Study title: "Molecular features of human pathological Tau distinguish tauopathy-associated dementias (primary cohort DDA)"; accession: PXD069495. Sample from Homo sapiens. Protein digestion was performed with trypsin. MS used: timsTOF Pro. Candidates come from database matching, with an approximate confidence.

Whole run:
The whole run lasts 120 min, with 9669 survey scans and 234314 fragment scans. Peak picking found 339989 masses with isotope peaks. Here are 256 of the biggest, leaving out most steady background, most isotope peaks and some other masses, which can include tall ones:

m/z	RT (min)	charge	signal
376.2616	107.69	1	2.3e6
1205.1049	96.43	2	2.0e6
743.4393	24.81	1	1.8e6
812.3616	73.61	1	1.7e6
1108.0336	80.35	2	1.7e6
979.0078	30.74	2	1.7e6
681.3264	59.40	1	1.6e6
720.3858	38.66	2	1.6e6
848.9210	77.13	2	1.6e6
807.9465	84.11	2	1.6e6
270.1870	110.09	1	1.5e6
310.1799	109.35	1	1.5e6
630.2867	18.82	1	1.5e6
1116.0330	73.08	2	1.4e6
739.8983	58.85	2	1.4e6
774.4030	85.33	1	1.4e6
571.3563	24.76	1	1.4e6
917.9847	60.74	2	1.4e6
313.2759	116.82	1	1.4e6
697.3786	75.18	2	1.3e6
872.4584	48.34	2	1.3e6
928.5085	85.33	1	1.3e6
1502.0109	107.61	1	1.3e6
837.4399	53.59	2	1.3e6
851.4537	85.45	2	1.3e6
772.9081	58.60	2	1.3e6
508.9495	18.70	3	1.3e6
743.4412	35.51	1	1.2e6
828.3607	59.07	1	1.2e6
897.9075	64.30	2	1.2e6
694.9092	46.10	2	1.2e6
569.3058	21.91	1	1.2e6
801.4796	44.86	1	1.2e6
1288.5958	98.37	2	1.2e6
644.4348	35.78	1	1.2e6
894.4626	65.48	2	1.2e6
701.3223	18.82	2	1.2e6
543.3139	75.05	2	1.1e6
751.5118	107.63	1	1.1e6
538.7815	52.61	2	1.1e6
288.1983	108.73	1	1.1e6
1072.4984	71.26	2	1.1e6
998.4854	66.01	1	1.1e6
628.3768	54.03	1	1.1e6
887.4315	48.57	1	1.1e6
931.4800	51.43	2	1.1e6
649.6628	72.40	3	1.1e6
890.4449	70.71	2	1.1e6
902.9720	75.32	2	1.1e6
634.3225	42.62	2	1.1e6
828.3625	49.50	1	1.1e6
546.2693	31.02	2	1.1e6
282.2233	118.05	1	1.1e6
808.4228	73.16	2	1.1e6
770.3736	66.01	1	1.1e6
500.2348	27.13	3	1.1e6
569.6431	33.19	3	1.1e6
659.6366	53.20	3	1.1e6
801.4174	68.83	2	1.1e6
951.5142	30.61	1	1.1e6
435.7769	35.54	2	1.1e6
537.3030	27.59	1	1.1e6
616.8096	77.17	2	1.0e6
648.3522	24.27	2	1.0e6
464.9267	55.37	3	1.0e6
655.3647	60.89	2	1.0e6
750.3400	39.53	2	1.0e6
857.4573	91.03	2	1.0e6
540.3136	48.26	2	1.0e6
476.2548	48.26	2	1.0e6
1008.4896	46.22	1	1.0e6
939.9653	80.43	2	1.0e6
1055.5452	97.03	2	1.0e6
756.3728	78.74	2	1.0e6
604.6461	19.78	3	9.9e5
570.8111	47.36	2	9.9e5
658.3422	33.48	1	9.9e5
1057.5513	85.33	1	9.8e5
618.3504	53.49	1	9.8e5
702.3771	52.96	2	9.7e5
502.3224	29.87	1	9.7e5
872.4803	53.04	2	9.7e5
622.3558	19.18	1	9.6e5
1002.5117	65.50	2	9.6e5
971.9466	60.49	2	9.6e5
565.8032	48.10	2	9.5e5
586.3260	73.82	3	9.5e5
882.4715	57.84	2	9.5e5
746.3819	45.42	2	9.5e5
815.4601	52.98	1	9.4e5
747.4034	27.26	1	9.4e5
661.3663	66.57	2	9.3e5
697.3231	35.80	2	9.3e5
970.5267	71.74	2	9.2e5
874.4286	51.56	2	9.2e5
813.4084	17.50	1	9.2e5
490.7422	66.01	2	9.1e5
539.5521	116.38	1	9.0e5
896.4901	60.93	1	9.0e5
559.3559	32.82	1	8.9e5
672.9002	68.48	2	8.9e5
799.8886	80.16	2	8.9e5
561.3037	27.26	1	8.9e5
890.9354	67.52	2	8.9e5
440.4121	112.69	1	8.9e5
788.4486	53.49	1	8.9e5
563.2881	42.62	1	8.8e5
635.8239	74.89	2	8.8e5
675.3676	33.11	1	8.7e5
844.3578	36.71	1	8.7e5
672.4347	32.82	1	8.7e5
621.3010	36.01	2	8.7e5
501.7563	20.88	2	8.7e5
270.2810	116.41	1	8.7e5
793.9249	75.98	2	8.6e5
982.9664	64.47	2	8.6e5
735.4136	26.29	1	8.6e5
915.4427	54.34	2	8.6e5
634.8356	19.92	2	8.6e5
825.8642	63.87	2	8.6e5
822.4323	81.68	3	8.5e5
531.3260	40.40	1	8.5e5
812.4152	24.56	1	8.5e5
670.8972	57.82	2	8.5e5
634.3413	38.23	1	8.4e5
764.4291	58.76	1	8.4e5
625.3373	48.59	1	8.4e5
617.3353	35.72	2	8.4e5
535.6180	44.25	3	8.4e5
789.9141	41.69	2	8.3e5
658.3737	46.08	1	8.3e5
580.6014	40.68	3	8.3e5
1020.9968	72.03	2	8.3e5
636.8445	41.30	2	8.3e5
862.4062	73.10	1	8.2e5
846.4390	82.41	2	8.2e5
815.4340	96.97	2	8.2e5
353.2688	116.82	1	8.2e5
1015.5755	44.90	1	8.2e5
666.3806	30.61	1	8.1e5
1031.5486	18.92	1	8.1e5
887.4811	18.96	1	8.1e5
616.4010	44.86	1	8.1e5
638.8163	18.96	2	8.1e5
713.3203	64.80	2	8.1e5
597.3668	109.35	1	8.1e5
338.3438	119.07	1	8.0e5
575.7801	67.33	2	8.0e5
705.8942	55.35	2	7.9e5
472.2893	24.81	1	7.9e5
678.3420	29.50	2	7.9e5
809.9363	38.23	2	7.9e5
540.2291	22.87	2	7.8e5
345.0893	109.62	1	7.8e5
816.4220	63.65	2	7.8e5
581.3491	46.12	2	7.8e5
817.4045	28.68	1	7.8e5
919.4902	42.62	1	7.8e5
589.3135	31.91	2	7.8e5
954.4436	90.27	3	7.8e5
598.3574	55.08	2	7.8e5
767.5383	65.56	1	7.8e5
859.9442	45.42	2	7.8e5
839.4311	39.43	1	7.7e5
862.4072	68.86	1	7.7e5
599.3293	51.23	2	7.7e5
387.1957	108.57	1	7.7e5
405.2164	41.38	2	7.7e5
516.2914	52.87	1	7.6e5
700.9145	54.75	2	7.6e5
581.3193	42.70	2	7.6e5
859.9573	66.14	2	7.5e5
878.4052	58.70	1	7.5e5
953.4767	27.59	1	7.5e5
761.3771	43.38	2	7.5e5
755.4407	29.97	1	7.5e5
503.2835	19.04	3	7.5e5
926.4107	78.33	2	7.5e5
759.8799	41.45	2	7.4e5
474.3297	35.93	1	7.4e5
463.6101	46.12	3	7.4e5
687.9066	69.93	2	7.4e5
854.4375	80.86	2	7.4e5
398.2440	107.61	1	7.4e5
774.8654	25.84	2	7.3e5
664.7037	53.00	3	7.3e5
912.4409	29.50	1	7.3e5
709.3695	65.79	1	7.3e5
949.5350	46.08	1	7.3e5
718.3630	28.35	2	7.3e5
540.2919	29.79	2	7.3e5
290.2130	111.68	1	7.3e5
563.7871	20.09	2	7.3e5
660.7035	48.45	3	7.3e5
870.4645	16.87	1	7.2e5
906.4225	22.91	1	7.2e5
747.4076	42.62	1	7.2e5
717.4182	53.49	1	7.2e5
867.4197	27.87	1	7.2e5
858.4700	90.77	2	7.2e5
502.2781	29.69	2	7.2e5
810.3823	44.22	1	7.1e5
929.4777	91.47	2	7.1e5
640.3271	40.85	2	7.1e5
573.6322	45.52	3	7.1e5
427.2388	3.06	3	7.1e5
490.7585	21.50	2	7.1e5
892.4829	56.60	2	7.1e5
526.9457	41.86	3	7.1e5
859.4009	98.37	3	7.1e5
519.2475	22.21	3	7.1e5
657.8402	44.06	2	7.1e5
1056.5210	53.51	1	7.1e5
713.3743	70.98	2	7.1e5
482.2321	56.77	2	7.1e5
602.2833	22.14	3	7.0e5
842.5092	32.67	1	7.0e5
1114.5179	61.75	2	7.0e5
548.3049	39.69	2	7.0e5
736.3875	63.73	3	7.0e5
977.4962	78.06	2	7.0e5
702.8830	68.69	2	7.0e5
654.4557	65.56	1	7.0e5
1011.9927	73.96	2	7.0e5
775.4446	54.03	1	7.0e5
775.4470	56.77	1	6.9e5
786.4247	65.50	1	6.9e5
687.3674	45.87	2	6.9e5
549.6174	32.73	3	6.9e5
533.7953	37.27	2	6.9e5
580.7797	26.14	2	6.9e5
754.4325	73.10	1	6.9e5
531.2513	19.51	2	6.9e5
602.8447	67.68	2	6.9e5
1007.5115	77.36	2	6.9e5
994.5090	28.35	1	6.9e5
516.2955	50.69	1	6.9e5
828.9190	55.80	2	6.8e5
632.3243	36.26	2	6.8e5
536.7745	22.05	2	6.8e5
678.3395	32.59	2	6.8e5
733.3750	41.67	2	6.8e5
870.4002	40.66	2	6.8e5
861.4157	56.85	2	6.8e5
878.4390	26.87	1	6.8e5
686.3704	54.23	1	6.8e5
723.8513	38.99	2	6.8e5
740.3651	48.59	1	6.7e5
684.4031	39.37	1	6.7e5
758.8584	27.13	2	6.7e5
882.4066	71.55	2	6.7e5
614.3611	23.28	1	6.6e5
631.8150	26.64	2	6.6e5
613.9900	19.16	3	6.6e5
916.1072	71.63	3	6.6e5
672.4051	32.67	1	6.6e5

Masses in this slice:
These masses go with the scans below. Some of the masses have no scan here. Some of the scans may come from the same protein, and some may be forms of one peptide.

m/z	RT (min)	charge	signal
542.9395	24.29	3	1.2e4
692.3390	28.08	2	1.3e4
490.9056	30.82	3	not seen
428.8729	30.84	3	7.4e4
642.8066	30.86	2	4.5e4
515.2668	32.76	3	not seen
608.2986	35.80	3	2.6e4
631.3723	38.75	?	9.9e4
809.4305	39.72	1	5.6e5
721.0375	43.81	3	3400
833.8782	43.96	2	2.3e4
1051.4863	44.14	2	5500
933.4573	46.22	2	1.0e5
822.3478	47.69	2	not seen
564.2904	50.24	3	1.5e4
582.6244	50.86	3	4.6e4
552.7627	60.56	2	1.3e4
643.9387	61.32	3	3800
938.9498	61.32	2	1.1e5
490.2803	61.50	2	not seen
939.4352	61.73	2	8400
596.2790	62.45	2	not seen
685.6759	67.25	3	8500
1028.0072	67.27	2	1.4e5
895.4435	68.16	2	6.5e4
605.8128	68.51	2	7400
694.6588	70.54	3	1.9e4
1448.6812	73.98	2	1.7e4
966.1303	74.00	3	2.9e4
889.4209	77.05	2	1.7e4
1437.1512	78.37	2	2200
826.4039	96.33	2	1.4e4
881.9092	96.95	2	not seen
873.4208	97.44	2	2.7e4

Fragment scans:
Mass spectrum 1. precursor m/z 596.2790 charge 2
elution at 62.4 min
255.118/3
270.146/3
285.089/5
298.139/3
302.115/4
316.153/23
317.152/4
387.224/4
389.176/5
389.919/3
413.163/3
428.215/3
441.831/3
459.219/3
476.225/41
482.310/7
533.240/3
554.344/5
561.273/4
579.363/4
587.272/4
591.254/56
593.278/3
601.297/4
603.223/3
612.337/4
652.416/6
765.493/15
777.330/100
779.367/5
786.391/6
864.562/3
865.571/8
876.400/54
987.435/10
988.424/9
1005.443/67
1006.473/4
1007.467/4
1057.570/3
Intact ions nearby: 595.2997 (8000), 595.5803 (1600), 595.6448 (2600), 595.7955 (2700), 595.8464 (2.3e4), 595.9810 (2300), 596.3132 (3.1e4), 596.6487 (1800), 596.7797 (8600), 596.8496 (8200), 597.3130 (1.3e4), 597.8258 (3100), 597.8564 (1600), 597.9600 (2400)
Explained peaks: 476.225 is y3, 591.254 is y4, 777.330 is y5, 876.400 is y6, 1005.443 is y7, 316.153 is b3, 601.297 is b5, 987.435 is y7-H2O, 988.424 is y7-NH3, 298.139 is b3-H2O, 587.272 is parent-H2O++, 302.115 is int. WD, 603.223 is int. WDWD
Proposed peptide: SVEVWDWDR
Assignment confidence: confident, 99%
Lower-ranked matches: none close

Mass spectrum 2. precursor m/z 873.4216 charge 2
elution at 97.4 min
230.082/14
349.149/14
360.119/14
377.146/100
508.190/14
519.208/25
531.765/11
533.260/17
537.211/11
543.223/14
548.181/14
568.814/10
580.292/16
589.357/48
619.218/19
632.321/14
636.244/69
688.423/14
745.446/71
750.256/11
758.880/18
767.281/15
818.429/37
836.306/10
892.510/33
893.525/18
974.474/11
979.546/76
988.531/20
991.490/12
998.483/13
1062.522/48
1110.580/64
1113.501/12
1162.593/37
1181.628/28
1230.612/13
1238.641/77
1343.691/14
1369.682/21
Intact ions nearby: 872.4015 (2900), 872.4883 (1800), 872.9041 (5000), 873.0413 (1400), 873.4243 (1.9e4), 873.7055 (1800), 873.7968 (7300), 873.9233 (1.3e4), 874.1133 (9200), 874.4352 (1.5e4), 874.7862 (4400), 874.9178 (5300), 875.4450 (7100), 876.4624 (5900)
Explained peaks: 589.357 is y5, 688.423 is y6, 745.446 is y7, 892.510 is y8, 979.546 is y9, 1110.580 is y10, 1181.628 is y11, 1238.641 is y12, 1369.682 is y13, 758.880 is y14++, 230.082 is b2, 377.146 is b3, 508.190 is b4, 636.244 is b6, 767.281 is b7, 360.119 is b3-NH3, 548.181 is b5-NH3, 619.218 is b6-NH3, 750.256 is b7-NH3, 836.306 is b8-H2O, 349.149 is a3
Proposed peptide: NDFMGAMSFGVSELLK
Assignment confidence: confident, 99%
Lower-ranked matches: none close

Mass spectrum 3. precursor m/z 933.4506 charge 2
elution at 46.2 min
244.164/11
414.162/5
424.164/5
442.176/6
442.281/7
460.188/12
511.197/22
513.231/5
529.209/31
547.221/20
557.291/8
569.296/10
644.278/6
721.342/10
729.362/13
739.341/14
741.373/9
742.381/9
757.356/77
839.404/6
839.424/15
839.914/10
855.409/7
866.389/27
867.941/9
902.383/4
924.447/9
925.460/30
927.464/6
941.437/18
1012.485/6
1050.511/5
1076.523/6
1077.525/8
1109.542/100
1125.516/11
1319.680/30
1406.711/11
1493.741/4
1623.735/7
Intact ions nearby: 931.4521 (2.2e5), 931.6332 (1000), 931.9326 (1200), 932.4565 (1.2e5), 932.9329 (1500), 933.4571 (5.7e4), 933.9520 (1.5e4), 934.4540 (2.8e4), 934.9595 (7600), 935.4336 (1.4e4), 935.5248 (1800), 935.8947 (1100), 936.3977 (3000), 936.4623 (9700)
Explained peaks: 244.164 is y2, 557.291 is y5, 741.373 is y7, 925.460 is y9, 1012.485 is y10, 1109.542 is y11, 1319.680 is y13, 1406.711 is y14, 1493.741 is y15, 839.424 is y17++, 867.941 is y18++, 460.188 is b5, 547.221 is b6, 644.278 is b7, 757.356 is b8, 941.437 is b10, 1125.516 is b12, 442.176 is b5-H2O, 529.209 is b6-H2O, 739.341 is b8-H2O, 729.362 is a8, 924.447 is parent-H2O++, 569.296 is int. PSSSPI
Proposed peptide: MGPSSSPIPSPSPSPTDPK
Assignment confidence: confident, 99%
Lower-ranked matches: none close

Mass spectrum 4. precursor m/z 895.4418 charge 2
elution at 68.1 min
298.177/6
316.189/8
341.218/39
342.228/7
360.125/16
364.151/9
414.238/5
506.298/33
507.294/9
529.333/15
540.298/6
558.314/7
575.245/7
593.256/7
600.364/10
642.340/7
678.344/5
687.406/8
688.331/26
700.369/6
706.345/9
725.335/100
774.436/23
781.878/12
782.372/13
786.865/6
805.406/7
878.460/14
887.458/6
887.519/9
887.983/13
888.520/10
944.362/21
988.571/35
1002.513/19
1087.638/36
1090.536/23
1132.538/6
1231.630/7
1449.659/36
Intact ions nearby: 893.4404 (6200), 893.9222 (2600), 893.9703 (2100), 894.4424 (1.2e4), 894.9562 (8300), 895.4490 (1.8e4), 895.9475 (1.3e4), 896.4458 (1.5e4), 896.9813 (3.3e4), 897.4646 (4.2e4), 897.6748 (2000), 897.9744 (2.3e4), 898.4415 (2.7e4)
Explained peaks: 506.298 is y4, 878.460 is y8, 1090.536 is y10, 1449.659 is y13, 725.335 is y13++, 781.878 is y14++, 341.218 is b3, 360.125 is int. PM(ox)D, 782.372 is y14++ isotope
Proposed peptide: NLIPM(ox)DPN(deam)GLSDPYVK
Assignment confidence: likely, 75%
Lower-ranked matches: NLIP(ox)MDPN(deam)GLSDPYVK, unlikely, 10%
These differ only in where the modification sits.

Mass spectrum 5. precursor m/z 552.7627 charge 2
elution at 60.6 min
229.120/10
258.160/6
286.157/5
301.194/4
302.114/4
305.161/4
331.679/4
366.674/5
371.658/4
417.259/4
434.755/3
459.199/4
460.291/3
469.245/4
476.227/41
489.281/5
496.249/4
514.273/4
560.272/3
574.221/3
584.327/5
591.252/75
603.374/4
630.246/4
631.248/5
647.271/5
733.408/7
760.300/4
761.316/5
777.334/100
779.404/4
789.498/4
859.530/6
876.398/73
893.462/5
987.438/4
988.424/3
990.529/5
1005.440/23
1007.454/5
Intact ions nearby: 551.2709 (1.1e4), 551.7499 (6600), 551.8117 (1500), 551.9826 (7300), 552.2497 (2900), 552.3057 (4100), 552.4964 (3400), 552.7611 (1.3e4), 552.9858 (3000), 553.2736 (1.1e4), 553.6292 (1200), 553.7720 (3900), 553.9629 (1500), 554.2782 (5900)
Against scan 1, this peptide measures about 87.03 Da lighter. Shared peaks include scan 1's y3, y4, y5, y6 and y7. Moved by the same mass: scan 1's b3 to 229.120 (b2 here), b5 to 514.273 (b4 here).
Explained peaks: 476.227 is y3, 591.252 is y4, 777.334 is y5, 876.398 is y6, 1005.440 is y7, 229.120 is b2, 514.273 is b4, 459.199 is y3-NH3, 574.221 is y4-NH3, 760.300 is y5-NH3, 987.438 is y7-H2O, 988.424 is y7-NH3, 496.249 is b4-H2O, 258.160 is int. VW-CO, 286.157 is int. VW, 302.114 is int. WD
Proposed peptide: VEVWDWDR
Assignment confidence: confident, 99%
Lower-ranked matches: none close

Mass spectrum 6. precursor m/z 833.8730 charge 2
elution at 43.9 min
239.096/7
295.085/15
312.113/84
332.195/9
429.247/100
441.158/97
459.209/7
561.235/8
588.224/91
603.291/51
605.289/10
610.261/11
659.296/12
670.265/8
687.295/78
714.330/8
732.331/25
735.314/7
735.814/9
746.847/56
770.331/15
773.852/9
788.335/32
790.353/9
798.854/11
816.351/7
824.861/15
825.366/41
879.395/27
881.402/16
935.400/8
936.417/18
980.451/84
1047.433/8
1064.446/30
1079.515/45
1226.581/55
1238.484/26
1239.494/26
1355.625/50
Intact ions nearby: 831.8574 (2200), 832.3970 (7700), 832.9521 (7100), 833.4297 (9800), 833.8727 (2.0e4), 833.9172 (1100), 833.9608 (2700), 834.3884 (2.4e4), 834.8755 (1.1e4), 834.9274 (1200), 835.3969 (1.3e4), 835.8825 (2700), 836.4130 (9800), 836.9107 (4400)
Explained peaks: 332.195 is y4, 429.247 is y5, 603.291 is y6, 732.331 is y7, 879.395 is y8, 980.451 is y9, 1079.515 is y10, 1226.581 is y11, 1355.625 is y12, 746.847 is y13++, 312.113 is b2, 441.158 is b3, 588.224 is b4, 687.295 is b5, 788.335 is b6, 935.400 is b7, 1064.446 is b8, 1238.484 is b9, 714.330 is y7-H2O, 605.289 is y11-NH3++, 770.331 is b6-H2O, 459.209 is b7-H2O++, 659.296 is a5, 824.861 is parent-H2O++, 825.366 is parent-NH3++, 1239.494 is b9 isotope
Proposed peptide: C(pam)HEFVTFEC(pam)PGAGK
Assignment confidence: confident, 99%
Lower-ranked matches: none close

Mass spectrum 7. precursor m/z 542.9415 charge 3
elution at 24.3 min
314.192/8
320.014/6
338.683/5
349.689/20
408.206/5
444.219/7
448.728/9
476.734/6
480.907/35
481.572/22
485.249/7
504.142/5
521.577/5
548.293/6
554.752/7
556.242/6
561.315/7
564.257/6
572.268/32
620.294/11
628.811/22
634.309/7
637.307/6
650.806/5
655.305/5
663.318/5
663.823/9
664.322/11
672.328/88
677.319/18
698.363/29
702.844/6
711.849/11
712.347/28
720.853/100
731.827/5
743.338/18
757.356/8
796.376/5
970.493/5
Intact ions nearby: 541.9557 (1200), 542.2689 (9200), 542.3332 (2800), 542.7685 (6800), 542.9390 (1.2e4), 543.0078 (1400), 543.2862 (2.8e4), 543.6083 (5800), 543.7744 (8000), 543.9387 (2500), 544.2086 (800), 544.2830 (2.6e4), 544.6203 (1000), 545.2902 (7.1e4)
Explained peaks: 561.315 is y4, 698.363 is y5, 349.689 is y5++, 485.249 is y8++, 572.268 is y9++, 628.811 is y10++, 672.328 is y11++, 720.853 is y12++, 480.907 is y12+++, 314.192 is y2-NH3, 796.376 is y6-NH3, 476.734 is y8-NH3++, 620.294 is y10-NH3++, 663.318 is y11-H2O++, 663.823 is y11-NH3++, 711.849 is y12-H2O++, 712.347 is y12-NH3++, 664.322 is y11-NH3++ isotope
Proposed peptide: SVPSLC(pam)GVDHTERR
Assignment confidence: confident, 99%
Lower-ranked matches: none close

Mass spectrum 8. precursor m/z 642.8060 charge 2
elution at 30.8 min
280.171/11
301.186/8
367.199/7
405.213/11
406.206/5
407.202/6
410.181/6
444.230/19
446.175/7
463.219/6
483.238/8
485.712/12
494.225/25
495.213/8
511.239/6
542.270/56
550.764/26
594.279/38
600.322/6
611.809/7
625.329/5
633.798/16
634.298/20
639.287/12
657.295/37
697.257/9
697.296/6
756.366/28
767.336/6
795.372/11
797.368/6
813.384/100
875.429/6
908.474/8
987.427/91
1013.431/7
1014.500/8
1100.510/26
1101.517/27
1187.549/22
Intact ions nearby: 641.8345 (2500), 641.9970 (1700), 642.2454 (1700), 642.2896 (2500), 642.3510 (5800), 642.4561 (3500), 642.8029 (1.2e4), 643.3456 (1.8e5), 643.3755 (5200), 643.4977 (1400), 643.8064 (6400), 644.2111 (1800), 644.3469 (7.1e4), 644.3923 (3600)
Explained peaks: 405.213 is y3, 542.270 is y4, 657.295 is y5, 756.366 is y6, 813.384 is y7, 407.202 is y7++, 987.427 is y8, 494.225 is y8++, 1100.510 is y9, 550.764 is y9++, 1187.549 is y10, 594.279 is y10++, 639.287 is y5-H2O, 795.372 is y7-H2O, 485.712 is y8-NH3++, 280.171 is b3-H2O, 511.239 is b5-H2O, 633.798 is parent-H2O++, 634.298 is parent-NH3++, 444.230 is int. LC(pam)GV, 446.175 is int. C(pam)GVD, 1101.517 is y9 isotope
Proposed peptide: PSLC(pam)GVDHTER
Assignment confidence: confident, 99%
Lower-ranked matches: none close

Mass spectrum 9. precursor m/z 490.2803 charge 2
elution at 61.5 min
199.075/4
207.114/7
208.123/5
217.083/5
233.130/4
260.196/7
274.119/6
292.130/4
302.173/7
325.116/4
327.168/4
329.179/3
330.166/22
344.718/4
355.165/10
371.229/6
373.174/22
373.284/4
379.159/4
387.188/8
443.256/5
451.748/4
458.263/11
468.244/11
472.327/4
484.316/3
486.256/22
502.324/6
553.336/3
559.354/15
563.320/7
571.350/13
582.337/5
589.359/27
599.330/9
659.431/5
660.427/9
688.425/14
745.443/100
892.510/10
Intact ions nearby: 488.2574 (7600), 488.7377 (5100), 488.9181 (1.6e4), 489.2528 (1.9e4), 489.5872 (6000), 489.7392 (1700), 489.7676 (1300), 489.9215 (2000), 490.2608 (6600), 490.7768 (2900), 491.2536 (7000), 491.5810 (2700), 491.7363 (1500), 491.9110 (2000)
Compared with scan 2, this peptide measures about 766.28 Da lighter. The peaks in common include that scan's y5, y6, y7 and y8.
Explained peaks: 260.196 is y2, 373.284 is y3, 502.324 is y4, 589.359 is y5, 688.425 is y6, 344.718 is y6++, 745.443 is y7, 892.510 is y8, 292.130 is b3, 484.316 is y4-H2O, 571.350 is y5-H2O, 274.119 is b3-H2O, 207.114 is a2, 217.083 is int. SE, 330.166 is int. SEL, 373.174 is int. GVSE
Proposed peptide: SFGVSELLK
Assignment confidence: confident, 99%
Lower-ranked matches: none close

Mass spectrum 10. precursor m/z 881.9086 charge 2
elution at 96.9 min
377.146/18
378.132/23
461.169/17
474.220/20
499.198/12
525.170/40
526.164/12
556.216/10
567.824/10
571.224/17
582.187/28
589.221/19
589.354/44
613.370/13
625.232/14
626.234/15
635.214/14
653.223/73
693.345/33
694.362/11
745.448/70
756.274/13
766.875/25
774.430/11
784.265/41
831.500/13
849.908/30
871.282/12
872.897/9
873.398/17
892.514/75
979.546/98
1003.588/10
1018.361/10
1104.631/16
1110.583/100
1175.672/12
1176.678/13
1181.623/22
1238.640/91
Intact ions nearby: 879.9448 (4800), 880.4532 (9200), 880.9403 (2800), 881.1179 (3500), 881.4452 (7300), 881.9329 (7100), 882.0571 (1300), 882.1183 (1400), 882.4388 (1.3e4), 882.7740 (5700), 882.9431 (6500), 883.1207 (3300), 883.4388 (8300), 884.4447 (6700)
Relative to scan 2, the neutral mass is about 16.97 Da heavier. The peaks in common include that scan's y5, y7, y8, y9, y10, y11 and y12. Shifted by that mass: scan 2's b4 to 525.170, b6 to 653.223, b7 to 784.265.
Explained peaks: 589.354 is y5, 745.448 is y7, 892.514 is y8, 979.546 is y9, 1110.583 is y10, 1181.623 is y11, 1238.640 is y12, 693.345 is y13++, 766.875 is y14++, 378.132 is b3, 525.170 is b4, 582.187 is b5, 653.223 is b6, 784.265 is b7, 871.282 is b8, 1018.361 is b9, 461.169 is b4-CH4SO, 589.221 is b6-CH4SO, 635.214 is b6-H2O, 625.232 is a6, 756.274 is a7, 849.908 is parent-CH4SO++, 872.897 is parent-H2O++, 873.398 is parent-NH3++
Proposed peptide: N(deam)DFM(ox)GAMSFGVSELLK
Assignment confidence: confident, 99%
Lower-ranked matches: none close

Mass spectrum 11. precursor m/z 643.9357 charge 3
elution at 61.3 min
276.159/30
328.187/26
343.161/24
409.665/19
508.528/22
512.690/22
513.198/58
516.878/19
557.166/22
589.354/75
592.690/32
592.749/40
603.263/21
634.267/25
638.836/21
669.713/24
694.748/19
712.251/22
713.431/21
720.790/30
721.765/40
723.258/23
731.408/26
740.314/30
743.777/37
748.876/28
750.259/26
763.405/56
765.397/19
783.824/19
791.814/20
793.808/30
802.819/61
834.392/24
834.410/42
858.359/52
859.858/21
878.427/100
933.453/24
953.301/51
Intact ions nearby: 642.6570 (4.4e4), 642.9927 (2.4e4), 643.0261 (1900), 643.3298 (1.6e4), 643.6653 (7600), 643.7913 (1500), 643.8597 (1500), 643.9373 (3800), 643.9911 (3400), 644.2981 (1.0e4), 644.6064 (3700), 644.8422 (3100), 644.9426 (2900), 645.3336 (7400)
Explained peaks: 276.159 is y2, 589.354 is y5, 763.405 is y6, 878.427 is y7, 858.359 is y14++, 328.187 is b3, 723.258 is b6, 953.301 is b8, 743.777 is y12-NH3++
Proposed peptide: DVIVQDDDVDC(pam)TLVEK, carrying an iron(III) ion in place of three protons (+52.911 Da) at an undetermined site
Assignment confidence: probable, 90%
Lower-ranked matches: none close

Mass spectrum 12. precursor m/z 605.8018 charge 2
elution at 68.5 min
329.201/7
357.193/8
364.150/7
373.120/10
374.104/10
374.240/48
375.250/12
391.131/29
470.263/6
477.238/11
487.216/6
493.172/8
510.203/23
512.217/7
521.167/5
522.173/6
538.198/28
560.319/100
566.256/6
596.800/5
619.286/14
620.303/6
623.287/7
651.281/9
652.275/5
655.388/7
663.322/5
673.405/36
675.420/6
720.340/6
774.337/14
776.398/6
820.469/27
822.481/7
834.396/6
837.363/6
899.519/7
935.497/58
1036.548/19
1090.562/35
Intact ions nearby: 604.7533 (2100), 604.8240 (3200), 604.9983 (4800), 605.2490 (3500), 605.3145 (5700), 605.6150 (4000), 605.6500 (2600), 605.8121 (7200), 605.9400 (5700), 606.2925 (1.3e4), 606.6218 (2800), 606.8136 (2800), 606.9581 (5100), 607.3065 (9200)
Explained peaks: 374.240 is y4, 560.319 is y5, 673.405 is y6, 820.469 is y7, 935.497 is y8, 1036.548 is y9, 391.131 is b3, 538.198 is b4, 651.281 is b5, 837.363 is b6, 373.120 is b3-H2O, 510.203 is a4, 623.287 is a5, 596.800 is parent-H2O++, 357.193 is int. IWG, 364.150 is int. TDF, 477.238 is int. TDFI
Proposed peptide: C(pam)TDFIWGIGK
Assignment confidence: confident, 99%
Lower-ranked matches: none close

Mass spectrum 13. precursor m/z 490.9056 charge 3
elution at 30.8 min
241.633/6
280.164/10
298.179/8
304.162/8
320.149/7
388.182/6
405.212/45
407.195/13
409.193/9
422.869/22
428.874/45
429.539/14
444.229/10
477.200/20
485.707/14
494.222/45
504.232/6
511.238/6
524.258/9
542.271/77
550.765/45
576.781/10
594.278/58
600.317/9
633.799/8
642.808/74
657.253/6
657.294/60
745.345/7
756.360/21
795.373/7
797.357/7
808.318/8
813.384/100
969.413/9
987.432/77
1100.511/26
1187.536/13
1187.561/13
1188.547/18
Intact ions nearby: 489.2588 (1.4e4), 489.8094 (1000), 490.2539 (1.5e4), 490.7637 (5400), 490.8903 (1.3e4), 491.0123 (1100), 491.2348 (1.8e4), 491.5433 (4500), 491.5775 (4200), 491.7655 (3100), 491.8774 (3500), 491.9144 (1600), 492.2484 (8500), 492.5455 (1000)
Against scan 7, the neutral mass is about 156.11 Da lighter. Shifted by that mass, divided by the ion's charge: scan 7's y4 to 405.212 (y3 here), y8++ to 407.195 (y7++ here), y9++ to 494.222 (y8++ here), y10++ to 550.765 (y9++ here), y11++ to 594.278 (y10++ here).
Explained peaks: 304.162 is y2, 405.212 is y3, 542.271 is y4, 657.294 is y5, 756.360 is y6, 813.384 is y7, 407.195 is y7++, 987.432 is y8, 494.222 is y8++, 1100.511 is y9, 550.765 is y9++, 1187.536 is y10, 594.278 is y10++, 642.808 is y11++, 428.874 is y11+++, 388.182 is y3-NH3, 524.258 is y4-H2O, 320.149 is y5-H2O++, 795.373 is y7-H2O, 969.413 is y8-H2O, 485.707 is y8-NH3++, 633.799 is y11-H2O++, 280.164 is int. PSL-H2O, 298.179 is int. PSL, 444.229 is int. LC(pam)GV, 1188.547 is y10 isotope
Proposed peptide: SVPSLC(pam)GVDHTER
Assignment confidence: confident, 99%
Lower-ranked matches: none close

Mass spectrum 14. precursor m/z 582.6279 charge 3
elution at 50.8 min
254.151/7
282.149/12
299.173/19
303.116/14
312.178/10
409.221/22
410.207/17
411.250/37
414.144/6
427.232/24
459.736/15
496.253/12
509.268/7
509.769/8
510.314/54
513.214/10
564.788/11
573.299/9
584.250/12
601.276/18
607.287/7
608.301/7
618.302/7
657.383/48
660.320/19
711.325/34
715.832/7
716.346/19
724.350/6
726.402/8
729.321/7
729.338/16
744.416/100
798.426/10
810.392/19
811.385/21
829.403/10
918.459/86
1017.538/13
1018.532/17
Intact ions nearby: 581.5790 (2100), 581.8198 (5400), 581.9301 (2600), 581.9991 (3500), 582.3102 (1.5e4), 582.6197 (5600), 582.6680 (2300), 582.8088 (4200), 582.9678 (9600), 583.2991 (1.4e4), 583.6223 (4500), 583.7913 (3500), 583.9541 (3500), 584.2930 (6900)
Explained peaks: 312.178 is y2, 411.250 is y3, 510.314 is y4, 657.383 is y5, 744.416 is y6, 918.459 is y7, 459.736 is y7++, 1017.538 is y8, 509.268 is y8++, 573.299 is y9++, 660.320 is y10++, 724.350 is y11++, 299.173 is b3, 427.232 is b4, 601.276 is b5, 729.338 is b6, 726.402 is y6-H2O, 564.788 is y9-NH3++, 715.832 is y11-NH3++, 282.149 is b3-NH3, 409.221 is b4-H2O, 410.207 is b4-NH3, 584.250 is b5-NH3, 711.325 is b6-H2O, 810.392 is b7-H2O, 811.385 is b7-NH3, 509.769 is y8++ isotope
Proposed peptide: QGLQC(pam)QVC(pam)SFVVHR
Assignment confidence: confident, 99%
Lower-ranked matches: none close

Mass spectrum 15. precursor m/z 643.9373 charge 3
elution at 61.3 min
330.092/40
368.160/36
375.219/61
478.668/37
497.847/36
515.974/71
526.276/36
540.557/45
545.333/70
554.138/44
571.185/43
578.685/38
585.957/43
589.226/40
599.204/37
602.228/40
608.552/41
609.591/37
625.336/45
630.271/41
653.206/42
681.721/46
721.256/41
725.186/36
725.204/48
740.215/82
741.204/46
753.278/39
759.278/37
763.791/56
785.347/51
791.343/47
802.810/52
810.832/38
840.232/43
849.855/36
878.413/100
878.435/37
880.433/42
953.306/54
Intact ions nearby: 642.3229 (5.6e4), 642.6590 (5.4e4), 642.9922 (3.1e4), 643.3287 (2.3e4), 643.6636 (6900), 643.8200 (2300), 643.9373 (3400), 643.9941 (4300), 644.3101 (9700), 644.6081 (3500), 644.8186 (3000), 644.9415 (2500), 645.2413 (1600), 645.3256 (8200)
Explained peaks: 375.219 is y3, 878.435 is y7, 953.306 is b8, 849.855 is y14-NH3++
Proposed peptide: DVIVQDDDVDC(pam)TLVEK and an iron(III) ion in place of three protons (+52.911 Da), position not fixed by the fragments
Assignment confidence: possible, 40%
Lower-ranked matches: none close

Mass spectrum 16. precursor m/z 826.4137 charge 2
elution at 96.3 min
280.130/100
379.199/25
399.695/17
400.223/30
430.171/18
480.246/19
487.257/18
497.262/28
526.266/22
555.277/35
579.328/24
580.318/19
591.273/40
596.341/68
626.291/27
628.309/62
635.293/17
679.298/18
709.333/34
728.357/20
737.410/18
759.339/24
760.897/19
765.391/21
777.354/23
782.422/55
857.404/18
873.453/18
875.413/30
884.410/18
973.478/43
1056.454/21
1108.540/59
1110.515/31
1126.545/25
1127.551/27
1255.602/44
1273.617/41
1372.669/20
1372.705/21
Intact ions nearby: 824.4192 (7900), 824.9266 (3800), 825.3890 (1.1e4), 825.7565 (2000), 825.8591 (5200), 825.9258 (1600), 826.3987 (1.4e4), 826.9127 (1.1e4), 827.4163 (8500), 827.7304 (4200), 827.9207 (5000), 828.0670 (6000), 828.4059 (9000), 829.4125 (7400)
Explained peaks: 280.130 is y2, 379.199 is y3, 526.266 is y4, 400.223 is b4, 596.341 is b6, 782.422 is b7, 1126.545 is b10, 1273.617 is b11, 1372.705 is b12, 480.246 is b5-NH3, 765.391 is b7-NH3, 1108.540 is b10-H2O, 1255.602 is b11-H2O, 430.171 is int. WNE, 626.291 is int. PVWNE, 1127.551 is b10 isotope
Proposed peptide: ATLNPVWNETFVFN
Assignment confidence: probable, 90%
Lower-ranked matches: none close

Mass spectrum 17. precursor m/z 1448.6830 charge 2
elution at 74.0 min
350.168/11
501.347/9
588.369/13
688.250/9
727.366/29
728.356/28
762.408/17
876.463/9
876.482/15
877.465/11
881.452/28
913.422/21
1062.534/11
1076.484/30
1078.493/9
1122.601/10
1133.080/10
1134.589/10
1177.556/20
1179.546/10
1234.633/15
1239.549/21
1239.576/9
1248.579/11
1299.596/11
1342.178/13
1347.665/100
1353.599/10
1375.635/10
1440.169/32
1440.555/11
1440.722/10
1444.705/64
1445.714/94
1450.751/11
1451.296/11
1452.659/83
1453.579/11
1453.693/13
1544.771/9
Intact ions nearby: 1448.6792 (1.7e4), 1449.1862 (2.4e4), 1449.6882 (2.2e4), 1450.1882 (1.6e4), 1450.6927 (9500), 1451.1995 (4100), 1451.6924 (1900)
Explained peaks: 501.347 is y4, 588.369 is y5, 762.408 is y6, 876.463 is y7, 1062.534 is y9, 1177.556 is y10, 1248.579 is y11, 1347.665 is y12, 1444.705 is y13, 727.366 is b6, 913.422 is b8, 1076.484 is b9, 1239.549 is b10, 1353.599 is b11, 1452.659 is b12, 1440.169 is parent-NH3++, 1445.714 is y13 isotope
Proposed peptide: LLNQEEGEYYNVPVADADNC(pam)SLLQK
Assignment confidence: confident, 99%
Lower-ranked matches: none close

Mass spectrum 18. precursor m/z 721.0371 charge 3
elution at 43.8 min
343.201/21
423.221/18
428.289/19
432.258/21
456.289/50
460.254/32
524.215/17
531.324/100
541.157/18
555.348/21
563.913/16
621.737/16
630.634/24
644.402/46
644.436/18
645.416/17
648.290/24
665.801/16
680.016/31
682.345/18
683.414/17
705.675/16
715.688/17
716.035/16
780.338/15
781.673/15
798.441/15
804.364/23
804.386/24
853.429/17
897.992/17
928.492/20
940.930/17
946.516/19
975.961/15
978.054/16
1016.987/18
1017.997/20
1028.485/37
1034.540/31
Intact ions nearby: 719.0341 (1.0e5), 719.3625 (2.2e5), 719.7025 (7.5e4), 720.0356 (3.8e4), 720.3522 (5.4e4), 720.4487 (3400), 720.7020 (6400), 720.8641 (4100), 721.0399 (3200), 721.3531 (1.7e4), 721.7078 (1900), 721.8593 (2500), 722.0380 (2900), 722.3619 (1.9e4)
Explained peaks: 432.258 is y3, 531.324 is y4, 644.402 is y5, 460.254 is y7++, 1034.540 is y8, 1016.987 is y17++, 343.201 is b3, 456.289 is b4, 555.348 is b5, 683.414 is b6, 798.441 is b7, 1028.485 is b9, 428.289 is a4
Proposed peptide: KDVIVQDDDVDC(pam)TLVEKR
Assignment confidence: confident, 99%
Lower-ranked matches: none close

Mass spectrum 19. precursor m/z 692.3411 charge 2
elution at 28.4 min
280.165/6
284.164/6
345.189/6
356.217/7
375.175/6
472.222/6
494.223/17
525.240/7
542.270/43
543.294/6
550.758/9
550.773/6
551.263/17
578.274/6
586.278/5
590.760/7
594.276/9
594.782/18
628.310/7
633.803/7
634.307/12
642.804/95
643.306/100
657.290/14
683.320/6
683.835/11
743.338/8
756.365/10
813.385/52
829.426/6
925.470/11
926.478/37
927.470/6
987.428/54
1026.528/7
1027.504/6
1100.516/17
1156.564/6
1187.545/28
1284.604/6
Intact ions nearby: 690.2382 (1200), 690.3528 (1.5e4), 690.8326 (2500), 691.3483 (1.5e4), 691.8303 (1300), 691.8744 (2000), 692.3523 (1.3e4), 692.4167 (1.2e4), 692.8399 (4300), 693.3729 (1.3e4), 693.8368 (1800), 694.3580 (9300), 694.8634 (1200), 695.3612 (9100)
Relative to scan 13, the neutral mass is about 87.03 Da lighter. Shared peaks include that scan's y7, y8, y8++, y9, y9++, y10, y10++ and y11++.
Explained peaks: 542.270 is y4, 657.290 is y5, 756.365 is y6, 813.385 is y7, 987.428 is y8, 494.223 is y8++, 1100.516 is y9, 550.758 is y9++, 1187.545 is y10, 594.276 is y10++, 1284.604 is y11, 642.804 is y11++, 284.164 is b3, 628.310 is b6, 525.240 is y4-NH3, 633.803 is y11-H2O++, 683.835 is parent-NH3++, 472.222 is int. PSLC(pam), 643.306 is y11++ isotope
Proposed peptide: VPSLC(pam)GVDHTER
Assignment confidence: confident, 99%
Lower-ranked matches: none close

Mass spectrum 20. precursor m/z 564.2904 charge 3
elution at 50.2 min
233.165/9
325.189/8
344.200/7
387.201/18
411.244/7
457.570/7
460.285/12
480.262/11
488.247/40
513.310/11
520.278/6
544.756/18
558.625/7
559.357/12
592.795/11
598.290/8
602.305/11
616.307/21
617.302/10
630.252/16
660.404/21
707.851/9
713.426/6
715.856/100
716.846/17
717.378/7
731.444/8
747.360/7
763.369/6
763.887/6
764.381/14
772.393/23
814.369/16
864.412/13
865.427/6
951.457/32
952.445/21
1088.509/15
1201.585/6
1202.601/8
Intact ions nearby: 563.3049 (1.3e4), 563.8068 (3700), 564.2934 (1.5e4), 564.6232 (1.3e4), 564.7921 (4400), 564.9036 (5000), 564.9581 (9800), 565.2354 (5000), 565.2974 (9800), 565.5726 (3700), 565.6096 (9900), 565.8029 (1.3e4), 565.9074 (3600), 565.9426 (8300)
Explained peaks: 387.201 is y3, 488.247 is y4, 616.307 is y5, 763.369 is y6, 864.412 is y7, 951.457 is y8, 1088.509 is y9, 544.756 is y9++, 1201.585 is y10, 715.856 is y12++, 772.393 is y13++, 602.305 is b10++, 598.290 is y5-H2O, 592.795 is y10-NH3++, 763.887 is y13-NH3++, 344.200 is b3-H2O, 233.165 is a2, 558.625 is parent-NH3+++
Proposed peptide: FLTQLHSTFQTPDR
Assignment confidence: confident, 99%
Lower-ranked matches: none close

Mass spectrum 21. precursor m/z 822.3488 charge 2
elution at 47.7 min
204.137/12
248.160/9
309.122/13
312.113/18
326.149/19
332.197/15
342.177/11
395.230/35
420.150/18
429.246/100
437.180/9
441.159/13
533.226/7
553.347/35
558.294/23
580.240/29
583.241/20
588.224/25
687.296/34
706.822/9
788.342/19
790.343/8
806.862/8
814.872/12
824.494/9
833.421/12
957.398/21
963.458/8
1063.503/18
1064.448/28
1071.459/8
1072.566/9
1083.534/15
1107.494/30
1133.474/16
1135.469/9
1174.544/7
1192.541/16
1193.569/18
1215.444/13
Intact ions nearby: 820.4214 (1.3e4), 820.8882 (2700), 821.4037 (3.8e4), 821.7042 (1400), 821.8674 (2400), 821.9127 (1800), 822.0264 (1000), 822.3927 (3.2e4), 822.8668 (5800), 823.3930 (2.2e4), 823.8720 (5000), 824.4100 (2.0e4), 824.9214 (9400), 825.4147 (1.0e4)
Relative to scan 6, the neutral mass is about 23.05 Da lighter. The peaks in common include scan 6's b2, b3, b4, b5, b6, b8, y4 and y5. Shifted by that mass: that scan's b9 to 1215.444, y6 to 580.240, y9 to 957.398.
Explained peaks: 204.137 is y2, 332.197 is y4, 429.246 is y5, 580.240 is y6, 957.398 is y9, 312.113 is b2, 441.159 is b3, 588.224 is b4, 687.296 is b5, 788.342 is b6, 1064.448 is b8, 1215.444 is b9
Proposed peptide: C(pam)HEFVTFEC(triox)PGAGK
Assignment confidence: probable, 90%
Lower-ranked matches: none close

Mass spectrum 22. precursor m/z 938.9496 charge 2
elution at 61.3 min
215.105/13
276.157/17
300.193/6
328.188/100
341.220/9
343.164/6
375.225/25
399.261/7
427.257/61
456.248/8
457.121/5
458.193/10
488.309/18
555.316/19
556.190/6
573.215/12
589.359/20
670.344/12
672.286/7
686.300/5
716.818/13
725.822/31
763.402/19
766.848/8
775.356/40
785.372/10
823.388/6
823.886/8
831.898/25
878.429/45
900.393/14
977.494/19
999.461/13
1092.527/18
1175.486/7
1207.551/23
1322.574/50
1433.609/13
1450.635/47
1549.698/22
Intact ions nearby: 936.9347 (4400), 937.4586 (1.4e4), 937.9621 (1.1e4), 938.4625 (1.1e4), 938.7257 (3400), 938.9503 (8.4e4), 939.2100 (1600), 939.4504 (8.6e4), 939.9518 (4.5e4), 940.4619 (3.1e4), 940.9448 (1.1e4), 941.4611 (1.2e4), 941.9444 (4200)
Relative to scan 11, the neutral mass is about 52.90 Da lighter. The peaks in common include that scan's b3, y2, y5, y6 and y7. Shifted by that mass, divided by the ion's charge: that scan's b6 to 670.344, b8 to 900.393, y14++ to 831.898.
Explained peaks: 276.157 is y2, 375.225 is y3, 488.309 is y4, 589.359 is y5, 763.402 is y6, 878.429 is y7, 977.494 is y8, 1092.527 is y9, 1207.551 is y10, 1322.574 is y11, 1450.635 is y12, 725.822 is y12++, 1549.698 is y13, 775.356 is y13++, 831.898 is y14++, 215.105 is b2, 328.188 is b3, 427.257 is b4, 555.316 is b5, 670.344 is b6, 785.372 is b7, 900.393 is b8, 999.461 is b9, 1433.609 is y12-NH3, 716.818 is y12-H2O++, 766.848 is y13-NH3++, 823.388 is y14-NH3++, 300.193 is a3, 399.261 is a4, 341.220 is int. IVQ, 343.164 is int. VQD, 456.248 is int. IVQD, 823.886 is y14-NH3++ isotope
Proposed peptide: DVIVQDDDVDC(pam)TLVEK
Assignment confidence: confident, 99%
Lower-ranked matches: none close

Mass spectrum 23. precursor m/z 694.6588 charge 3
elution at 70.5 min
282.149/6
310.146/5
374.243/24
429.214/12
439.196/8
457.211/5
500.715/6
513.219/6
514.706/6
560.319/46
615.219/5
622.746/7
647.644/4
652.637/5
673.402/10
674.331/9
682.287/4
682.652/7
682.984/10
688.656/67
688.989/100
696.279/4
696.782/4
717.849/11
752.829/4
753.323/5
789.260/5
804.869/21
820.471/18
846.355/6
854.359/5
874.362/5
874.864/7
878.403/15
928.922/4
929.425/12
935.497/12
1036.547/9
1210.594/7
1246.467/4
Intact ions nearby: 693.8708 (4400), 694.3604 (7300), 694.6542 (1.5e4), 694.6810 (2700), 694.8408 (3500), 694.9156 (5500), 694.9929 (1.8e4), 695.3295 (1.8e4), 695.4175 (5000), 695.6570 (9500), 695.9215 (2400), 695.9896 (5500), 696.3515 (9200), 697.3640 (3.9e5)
Compared with scan 12, the neutral mass is about 871.37 Da heavier. Shared peaks include scan 12's y4, y5, y6, y7, y8 and y9.
Explained peaks: 374.243 is y4, 560.319 is y5, 673.402 is y6, 820.471 is y7, 935.497 is y8, 1036.547 is y9, 1210.594 is y10, 674.331 is y11++, 717.849 is y12++, 804.869 is y13++, 878.403 is y14++, 928.922 is y15++, 457.211 is b4-NH3, 854.359 is b7-H2O, 514.706 is b8-H2O++, 622.746 is b10-H2O++, 696.279 is b11-H2O++, 846.355 is b13-NH3++, 874.864 is b14-NH3++, 688.656 is parent-H2O+++, 688.989 is parent-NH3+++, 696.782 is b11-H2O++ isotope
Proposed peptide: QPTFC(pam)SHC(pam)TDFIWGIGK
Assignment confidence: confident, 99%
Lower-ranked matches: none close

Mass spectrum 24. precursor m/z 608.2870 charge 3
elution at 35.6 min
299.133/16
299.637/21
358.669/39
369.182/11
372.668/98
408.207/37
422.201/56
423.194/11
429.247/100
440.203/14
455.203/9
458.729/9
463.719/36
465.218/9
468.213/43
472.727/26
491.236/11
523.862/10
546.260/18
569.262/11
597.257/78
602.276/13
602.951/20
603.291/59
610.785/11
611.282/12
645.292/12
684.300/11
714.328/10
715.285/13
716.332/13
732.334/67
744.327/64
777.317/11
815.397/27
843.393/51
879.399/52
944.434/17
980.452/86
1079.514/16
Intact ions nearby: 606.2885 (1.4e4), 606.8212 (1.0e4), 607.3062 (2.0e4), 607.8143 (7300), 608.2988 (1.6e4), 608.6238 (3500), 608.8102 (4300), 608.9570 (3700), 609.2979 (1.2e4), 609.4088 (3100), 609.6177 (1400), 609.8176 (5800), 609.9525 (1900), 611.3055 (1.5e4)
Relative to scan 6, this peptide measures about 156.11 Da heavier. Shared peaks include that scan's y5, y6, y7, y8, y9 and y10. Shifted by that mass: scan 6's b2 to 468.213 (b3 here), b3 to 597.257 (b4 here), b4 to 744.327 (b5 here), b5 to 843.393 (b6 here), b6 to 944.434 (b7 here).
Explained peaks: 429.247 is y5, 603.291 is y6, 732.334 is y7, 879.399 is y8, 440.203 is y8++, 980.452 is y9, 1079.514 is y10, 468.213 is b3, 597.257 is b4, 299.133 is b4++, 744.327 is b5, 372.668 is b5++, 843.393 is b6, 422.201 is b6++, 944.434 is b7, 472.727 is b7++, 546.260 is b8++, 610.785 is b9++, 714.328 is y7-H2O, 463.719 is b7-H2O++, 569.262 is a4, 716.332 is a5, 815.397 is a6, 602.276 is parent-H2O+++, 611.282 is b9++ isotope
Proposed peptide: RC(pam)HEFVTFEC(pam)PGAGK
Assignment confidence: confident, 99%
Lower-ranked matches: none close

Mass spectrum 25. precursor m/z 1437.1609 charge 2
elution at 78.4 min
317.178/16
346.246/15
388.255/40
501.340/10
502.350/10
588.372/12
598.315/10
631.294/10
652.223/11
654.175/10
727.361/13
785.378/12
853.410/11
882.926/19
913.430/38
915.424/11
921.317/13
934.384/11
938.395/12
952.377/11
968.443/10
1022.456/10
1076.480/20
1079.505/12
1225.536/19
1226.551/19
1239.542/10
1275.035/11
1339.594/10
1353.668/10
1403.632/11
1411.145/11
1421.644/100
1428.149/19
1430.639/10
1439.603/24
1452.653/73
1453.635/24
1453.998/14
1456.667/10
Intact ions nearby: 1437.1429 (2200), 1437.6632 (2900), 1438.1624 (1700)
Against scan 17, this peptide measures about 23.04 Da lighter. Shared peaks include scan 17's b6, b8, b9, b10, b12, y4 and y5. Shifted by that mass: that scan's y7 to 853.410, y11 to 1225.536, y13 to 1421.644.
Explained peaks: 388.255 is y3, 501.340 is y4, 588.372 is y5, 853.410 is y7, 968.443 is y8, 1225.536 is y11, 1421.644 is y13, 598.315 is b5, 727.361 is b6, 913.430 is b8, 1076.480 is b9, 1239.542 is b10, 1452.653 is b12, 1022.456 is y9-NH3, 1403.632 is y13-H2O, 1428.149 is parent-H2O++
Proposed peptide: LLNQEEGEYYNVPVADADNC(triox)SLLQK
Assignment confidence: probable, 85%
Lower-ranked matches: none close

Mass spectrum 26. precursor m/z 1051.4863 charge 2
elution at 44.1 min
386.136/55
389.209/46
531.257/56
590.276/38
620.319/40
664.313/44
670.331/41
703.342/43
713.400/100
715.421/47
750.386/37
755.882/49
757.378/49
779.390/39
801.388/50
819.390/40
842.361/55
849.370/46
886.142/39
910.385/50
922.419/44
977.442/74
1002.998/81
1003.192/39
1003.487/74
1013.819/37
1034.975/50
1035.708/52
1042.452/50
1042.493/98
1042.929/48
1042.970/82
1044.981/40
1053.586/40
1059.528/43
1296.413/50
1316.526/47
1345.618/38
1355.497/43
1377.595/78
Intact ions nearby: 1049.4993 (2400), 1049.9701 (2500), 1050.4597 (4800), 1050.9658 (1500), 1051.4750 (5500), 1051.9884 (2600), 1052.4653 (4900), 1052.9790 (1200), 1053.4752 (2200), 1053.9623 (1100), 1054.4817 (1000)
Explained peaks: 713.400 is y6, 977.442 is y8, 1345.618 is y12, 664.313 is y12-H2O++, 1042.493 is parent-H2O++, 1042.970 is parent-NH3++
Proposed peptide: MGPSSSPIPSPSPS(ph)PTDPKR
Assignment confidence: possible, 50%
Lower-ranked matches: none close

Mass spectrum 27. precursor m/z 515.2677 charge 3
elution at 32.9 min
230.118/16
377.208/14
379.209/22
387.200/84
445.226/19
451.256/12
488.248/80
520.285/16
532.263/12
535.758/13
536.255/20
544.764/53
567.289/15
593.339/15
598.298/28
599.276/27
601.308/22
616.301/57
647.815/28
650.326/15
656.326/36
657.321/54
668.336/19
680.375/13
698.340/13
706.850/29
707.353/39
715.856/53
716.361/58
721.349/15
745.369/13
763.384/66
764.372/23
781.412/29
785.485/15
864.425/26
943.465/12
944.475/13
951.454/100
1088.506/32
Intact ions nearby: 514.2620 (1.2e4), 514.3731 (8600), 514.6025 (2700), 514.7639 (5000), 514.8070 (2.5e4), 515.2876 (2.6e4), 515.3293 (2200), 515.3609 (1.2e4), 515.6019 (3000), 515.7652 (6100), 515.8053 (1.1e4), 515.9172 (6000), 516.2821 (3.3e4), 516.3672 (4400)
Against scan 20, this peptide measures about 147.07 Da lighter. The peaks in common include that scan's y4, y5, y6, y7, y8, y9, y9++ and y12++.
Explained peaks: 387.200 is y3, 488.248 is y4, 616.301 is y5, 763.384 is y6, 864.425 is y7, 951.454 is y8, 1088.506 is y9, 544.764 is y9++, 601.308 is y10++, 715.856 is y12++, 593.339 is b5, 680.375 is b6, 781.412 is b7, 598.298 is y5-H2O, 599.276 is y5-NH3, 745.369 is y6-H2O, 535.758 is y9-H2O++, 536.255 is y9-NH3++, 656.326 is y11-H2O++, 706.850 is y12-H2O++, 707.353 is y12-NH3++, 379.209 is int. QLH, 716.361 is y12++ isotope
Proposed peptide: LTQLHSTFQTPDR
Assignment confidence: confident, 99%
Lower-ranked matches: none close

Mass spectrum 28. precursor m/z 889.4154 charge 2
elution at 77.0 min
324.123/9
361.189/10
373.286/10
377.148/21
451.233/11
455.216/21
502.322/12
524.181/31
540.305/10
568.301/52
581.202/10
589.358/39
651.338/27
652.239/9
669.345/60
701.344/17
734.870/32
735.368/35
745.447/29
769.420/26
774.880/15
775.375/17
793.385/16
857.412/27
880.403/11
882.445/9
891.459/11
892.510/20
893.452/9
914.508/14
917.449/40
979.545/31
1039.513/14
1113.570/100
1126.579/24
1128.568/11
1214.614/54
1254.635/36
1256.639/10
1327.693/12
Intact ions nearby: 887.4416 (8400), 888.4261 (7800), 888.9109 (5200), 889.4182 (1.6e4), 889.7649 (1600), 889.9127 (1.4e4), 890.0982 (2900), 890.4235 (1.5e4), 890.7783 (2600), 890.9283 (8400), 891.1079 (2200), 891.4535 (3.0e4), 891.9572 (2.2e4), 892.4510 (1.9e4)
Against scan 10, the neutral mass is about 15.01 Da heavier. Recurring here: scan 10's y5, y7, y8 and y9.
Explained peaks: 373.286 is y3, 502.322 is y4, 589.358 is y5, 745.447 is y7, 892.510 is y8, 979.545 is y9, 1126.579 is y10, 1254.635 is y12, 701.344 is y13++, 774.880 is y14++, 377.148 is b3, 524.181 is b4, 581.202 is b5, 652.239 is b6, 669.345 is y13-CH4SO++, 857.412 is parent-CH4SO++, 880.403 is parent-H2O++, 775.375 is y14++ isotope
Proposed peptide: NDFM(ox)GAM(ox)SFGVSELLK
Assignment confidence: confident, 99%
Lower-ranked matches: none close

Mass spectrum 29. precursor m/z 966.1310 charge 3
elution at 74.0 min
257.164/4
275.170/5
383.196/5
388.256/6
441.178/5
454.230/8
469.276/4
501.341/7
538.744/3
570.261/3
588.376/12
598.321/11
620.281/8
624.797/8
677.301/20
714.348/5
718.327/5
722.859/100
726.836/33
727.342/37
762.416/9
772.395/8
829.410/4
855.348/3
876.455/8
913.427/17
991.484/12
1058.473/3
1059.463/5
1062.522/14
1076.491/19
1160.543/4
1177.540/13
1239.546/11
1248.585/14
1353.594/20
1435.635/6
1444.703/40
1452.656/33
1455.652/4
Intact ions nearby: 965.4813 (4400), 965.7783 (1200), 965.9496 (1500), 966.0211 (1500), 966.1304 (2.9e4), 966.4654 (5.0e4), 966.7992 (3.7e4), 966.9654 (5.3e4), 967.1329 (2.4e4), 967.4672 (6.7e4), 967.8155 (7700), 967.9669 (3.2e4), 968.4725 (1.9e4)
The same neutral mass as scan 17, in a different charge state and at about the same time. Shared peaks include that scan's y4, y5, y6, y7, y9, y10, y11 and y13.
Explained peaks: 275.170 is y2, 388.256 is y3, 501.341 is y4, 588.376 is y5, 762.416 is y6, 876.455 is y7, 991.484 is y8, 1062.522 is y9, 1177.540 is y10, 1248.585 is y11, 624.797 is y11++, 1444.703 is y13, 722.859 is y13++, 772.395 is y14++, 829.410 is y15++, 469.276 is b4, 598.321 is b5, 913.427 is b8, 1076.491 is b9, 1239.546 is b10, 1353.594 is b11, 1452.656 is b12, 1160.543 is y10-NH3, 714.348 is y13-NH3++, 1058.473 is b9-H2O, 1059.463 is b9-NH3, 1435.635 is b12-NH3, 441.178 is int. YYN, 454.230 is int. PVADA
Proposed peptide: LLNQEEGEYYNVPVADADNC(pam)SLLQK
Assignment confidence: confident, 99%
Lower-ranked matches: none close

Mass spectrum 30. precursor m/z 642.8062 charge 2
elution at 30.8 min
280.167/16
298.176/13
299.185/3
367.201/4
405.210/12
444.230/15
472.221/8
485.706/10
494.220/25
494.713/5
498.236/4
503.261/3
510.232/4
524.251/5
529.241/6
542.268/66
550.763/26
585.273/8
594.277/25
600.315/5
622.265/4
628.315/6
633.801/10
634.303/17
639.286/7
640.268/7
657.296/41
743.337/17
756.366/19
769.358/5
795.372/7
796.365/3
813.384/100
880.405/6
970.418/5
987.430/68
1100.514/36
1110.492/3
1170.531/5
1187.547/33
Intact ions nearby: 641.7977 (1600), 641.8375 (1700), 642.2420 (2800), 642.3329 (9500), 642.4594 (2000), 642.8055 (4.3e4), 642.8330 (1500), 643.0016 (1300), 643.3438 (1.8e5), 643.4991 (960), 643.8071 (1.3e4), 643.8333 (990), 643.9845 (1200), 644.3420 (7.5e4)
The same precursor as scan 8 and at about the same time. Recurring here: scan 8's y6, y7, y8, y8++, y9, y9++, y10 and y10++.
Explained peaks: 405.210 is y3, 542.268 is y4, 657.296 is y5, 756.366 is y6, 813.384 is y7, 987.430 is y8, 494.220 is y8++, 1100.514 is y9, 550.763 is y9++, 1187.547 is y10, 594.277 is y10++, 298.176 is b3, 472.221 is b4, 529.241 is b5, 628.315 is b6, 743.337 is b7, 880.405 is b8, 1110.492 is b10, 524.251 is y4-H2O, 639.286 is y5-H2O, 640.268 is y5-NH3, 795.372 is y7-H2O, 796.365 is y7-NH3, 485.706 is y8-NH3++, 1170.531 is y10-NH3, 585.273 is y10-H2O++, 280.167 is b3-H2O, 444.230 is a4, 600.315 is a6, 633.801 is parent-H2O++
Proposed peptide: PSLC(pam)GVDHTER
Assignment confidence: confident, 99%
Lower-ranked matches: none close

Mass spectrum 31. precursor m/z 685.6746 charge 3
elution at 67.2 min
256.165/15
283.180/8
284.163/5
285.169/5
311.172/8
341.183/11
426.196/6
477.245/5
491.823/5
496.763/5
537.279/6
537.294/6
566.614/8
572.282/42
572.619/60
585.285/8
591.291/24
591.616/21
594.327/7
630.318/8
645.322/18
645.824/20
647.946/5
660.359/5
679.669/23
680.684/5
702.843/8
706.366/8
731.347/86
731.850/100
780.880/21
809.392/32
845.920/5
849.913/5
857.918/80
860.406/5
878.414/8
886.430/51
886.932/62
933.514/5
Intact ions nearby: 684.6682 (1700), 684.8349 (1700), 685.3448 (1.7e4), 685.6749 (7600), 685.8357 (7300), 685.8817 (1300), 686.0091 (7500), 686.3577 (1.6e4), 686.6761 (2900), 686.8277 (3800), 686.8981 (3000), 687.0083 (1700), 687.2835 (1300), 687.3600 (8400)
Explained peaks: 706.366 is y5, 537.294 is y9++, 645.322 is y11++, 702.843 is y12++, 731.347 is y13++, 780.880 is y14++, 809.392 is y15++, 857.918 is y16++, 886.430 is y17++, 591.291 is y17+++, 284.163 is b3, 341.183 is b4, 594.327 is b7, 477.245 is b6-H2O, 256.165 is a3, 679.669 is parent-H2O+++, 311.172 is int. GPGV, 426.196 is int. PGVGD, 645.824 is y11++ isotope, 731.850 is y13++ isotope, 886.932 is y17++ isotope
Proposed peptide: (ac)-AGLGPGVGDSEGGPRPLFC(pam)R
Assignment confidence: probable, 90%
Lower-ranked matches: none close

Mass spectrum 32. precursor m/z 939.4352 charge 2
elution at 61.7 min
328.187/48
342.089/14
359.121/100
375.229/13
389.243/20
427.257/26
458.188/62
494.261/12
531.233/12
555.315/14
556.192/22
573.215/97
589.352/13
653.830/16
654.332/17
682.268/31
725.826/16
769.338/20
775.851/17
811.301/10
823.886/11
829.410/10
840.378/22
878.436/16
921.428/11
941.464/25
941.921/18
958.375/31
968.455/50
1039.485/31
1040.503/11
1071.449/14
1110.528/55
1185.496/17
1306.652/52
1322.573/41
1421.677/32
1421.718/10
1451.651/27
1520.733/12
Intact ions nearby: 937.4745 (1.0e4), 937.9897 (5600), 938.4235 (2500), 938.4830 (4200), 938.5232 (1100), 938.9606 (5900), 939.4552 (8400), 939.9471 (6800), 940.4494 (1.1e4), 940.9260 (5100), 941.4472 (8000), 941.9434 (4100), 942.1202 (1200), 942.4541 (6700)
Explained peaks: 375.229 is y3, 589.352 is y5, 878.436 is y7, 1322.573 is y11, 725.826 is y12++, 328.187 is b3, 427.257 is b4, 555.315 is b5
Proposed peptide: DVIVQDDDVDC(pam)TLVEK selected as M+1
Assignment confidence: likely, 65%
Lower-ranked matches: DVIVQ(deam)DDDVDC(pam)TLVEK, unlikely, 10%
A deamidated peptide is hard to tell from a heavier isotope of the unmodified one.

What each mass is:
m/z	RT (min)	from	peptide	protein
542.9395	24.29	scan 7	SVPSLC(pam)GVDHTERR	PRKCG
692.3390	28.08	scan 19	VPSLC(pam)GVDHTER	PRKCG
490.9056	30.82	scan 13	SVPSLC(pam)GVDHTER	PRKCG
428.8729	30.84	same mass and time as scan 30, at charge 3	PSLC(pam)GVDHTER	PRKCG
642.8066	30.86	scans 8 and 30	PSLC(pam)GVDHTER	PRKCG
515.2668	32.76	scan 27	LTQLHSTFQTPDR	PRKCG
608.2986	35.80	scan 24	RC(pam)HEFVTFEC(pam)PGAGK	PRKCG
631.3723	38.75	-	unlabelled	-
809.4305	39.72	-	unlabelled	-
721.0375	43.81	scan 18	KDVIVQDDDVDC(pam)TLVEKR	PRKCG
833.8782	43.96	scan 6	C(pam)HEFVTFEC(pam)PGAGK	PRKCG
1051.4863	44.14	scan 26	MGPSSSPIPSPSPS(ph)PTDPKR (uncertain)	PRKCG, if the peptide is right
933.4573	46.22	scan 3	MGPSSSPIPSPSPSPTDPK	PRKCG
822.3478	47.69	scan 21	C(pam)HEFVTFEC(triox)PGAGK	PRKCG
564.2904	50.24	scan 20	FLTQLHSTFQTPDR	PRKCG
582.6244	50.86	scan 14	QGLQC(pam)QVC(pam)SFVVHR	PRKCG
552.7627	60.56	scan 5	VEVWDWDR	PRKCG
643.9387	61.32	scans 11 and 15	DVIVQDDDVDC(pam)TLVEK and an iron(III) ion in place of three protons (+52.911 Da), position not fixed by the fragments	PRKCG
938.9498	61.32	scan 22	DVIVQDDDVDC(pam)TLVEK	PRKCG
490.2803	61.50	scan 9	SFGVSELLK	PRKCG
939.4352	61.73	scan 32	DVIVQDDDVDC(pam)TLVEK selected as M+1 (uncertain)	PRKCG, if the peptide is right
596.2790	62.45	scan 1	SVEVWDWDR	PRKCG
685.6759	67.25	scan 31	(ac)-AGLGPGVGDSEGGPRPLFC(pam)R	PRKCG
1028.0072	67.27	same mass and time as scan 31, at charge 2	(ac)-AGLGPGVGDSEGGPRPLFC(pam)R	PRKCG
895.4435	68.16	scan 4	NLIPM(ox)DPN(deam)GLSDPYVK (site uncertain)	PRKCG (or a close relative)
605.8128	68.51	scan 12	C(pam)TDFIWGIGK	PRKCG
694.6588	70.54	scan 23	QPTFC(pam)SHC(pam)TDFIWGIGK	PRKCG
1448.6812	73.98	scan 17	LLNQEEGEYYNVPVADADNC(pam)SLLQK	PRKCG
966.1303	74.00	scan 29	LLNQEEGEYYNVPVADADNC(pam)SLLQK	PRKCG
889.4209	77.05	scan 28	NDFM(ox)GAM(ox)SFGVSELLK	PRKCG
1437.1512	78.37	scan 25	LLNQEEGEYYNVPVADADNC(triox)SLLQK	PRKCG
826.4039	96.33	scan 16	ATLNPVWNETFVFN	PRKCG
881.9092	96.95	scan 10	N(deam)DFM(ox)GAMSFGVSELLK	PRKCG
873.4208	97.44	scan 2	NDFMGAMSFGVSELLK	PRKCG

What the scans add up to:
- Scans 1, 2, 3, 4, 5, 6, 7, 8, 9, 10, 11, 12, 13, 14, 16, 17, 18, 19, 20, 21, 22, 23, 24, 25, 27, 28, 29, 30 and 31: 22 peptides of Protein kinase C gamma type (PRKCG, P05129). These scans cover residues 2-21, 45-90, 145-158, 182-197, 217-230, 241-249, 253-268, 277-301, 317-335, 384-401 and 416-429 of its 697 residues. 1 of the peptides could also come from a close relative. Scans 15, 26 and 32 may belong here too.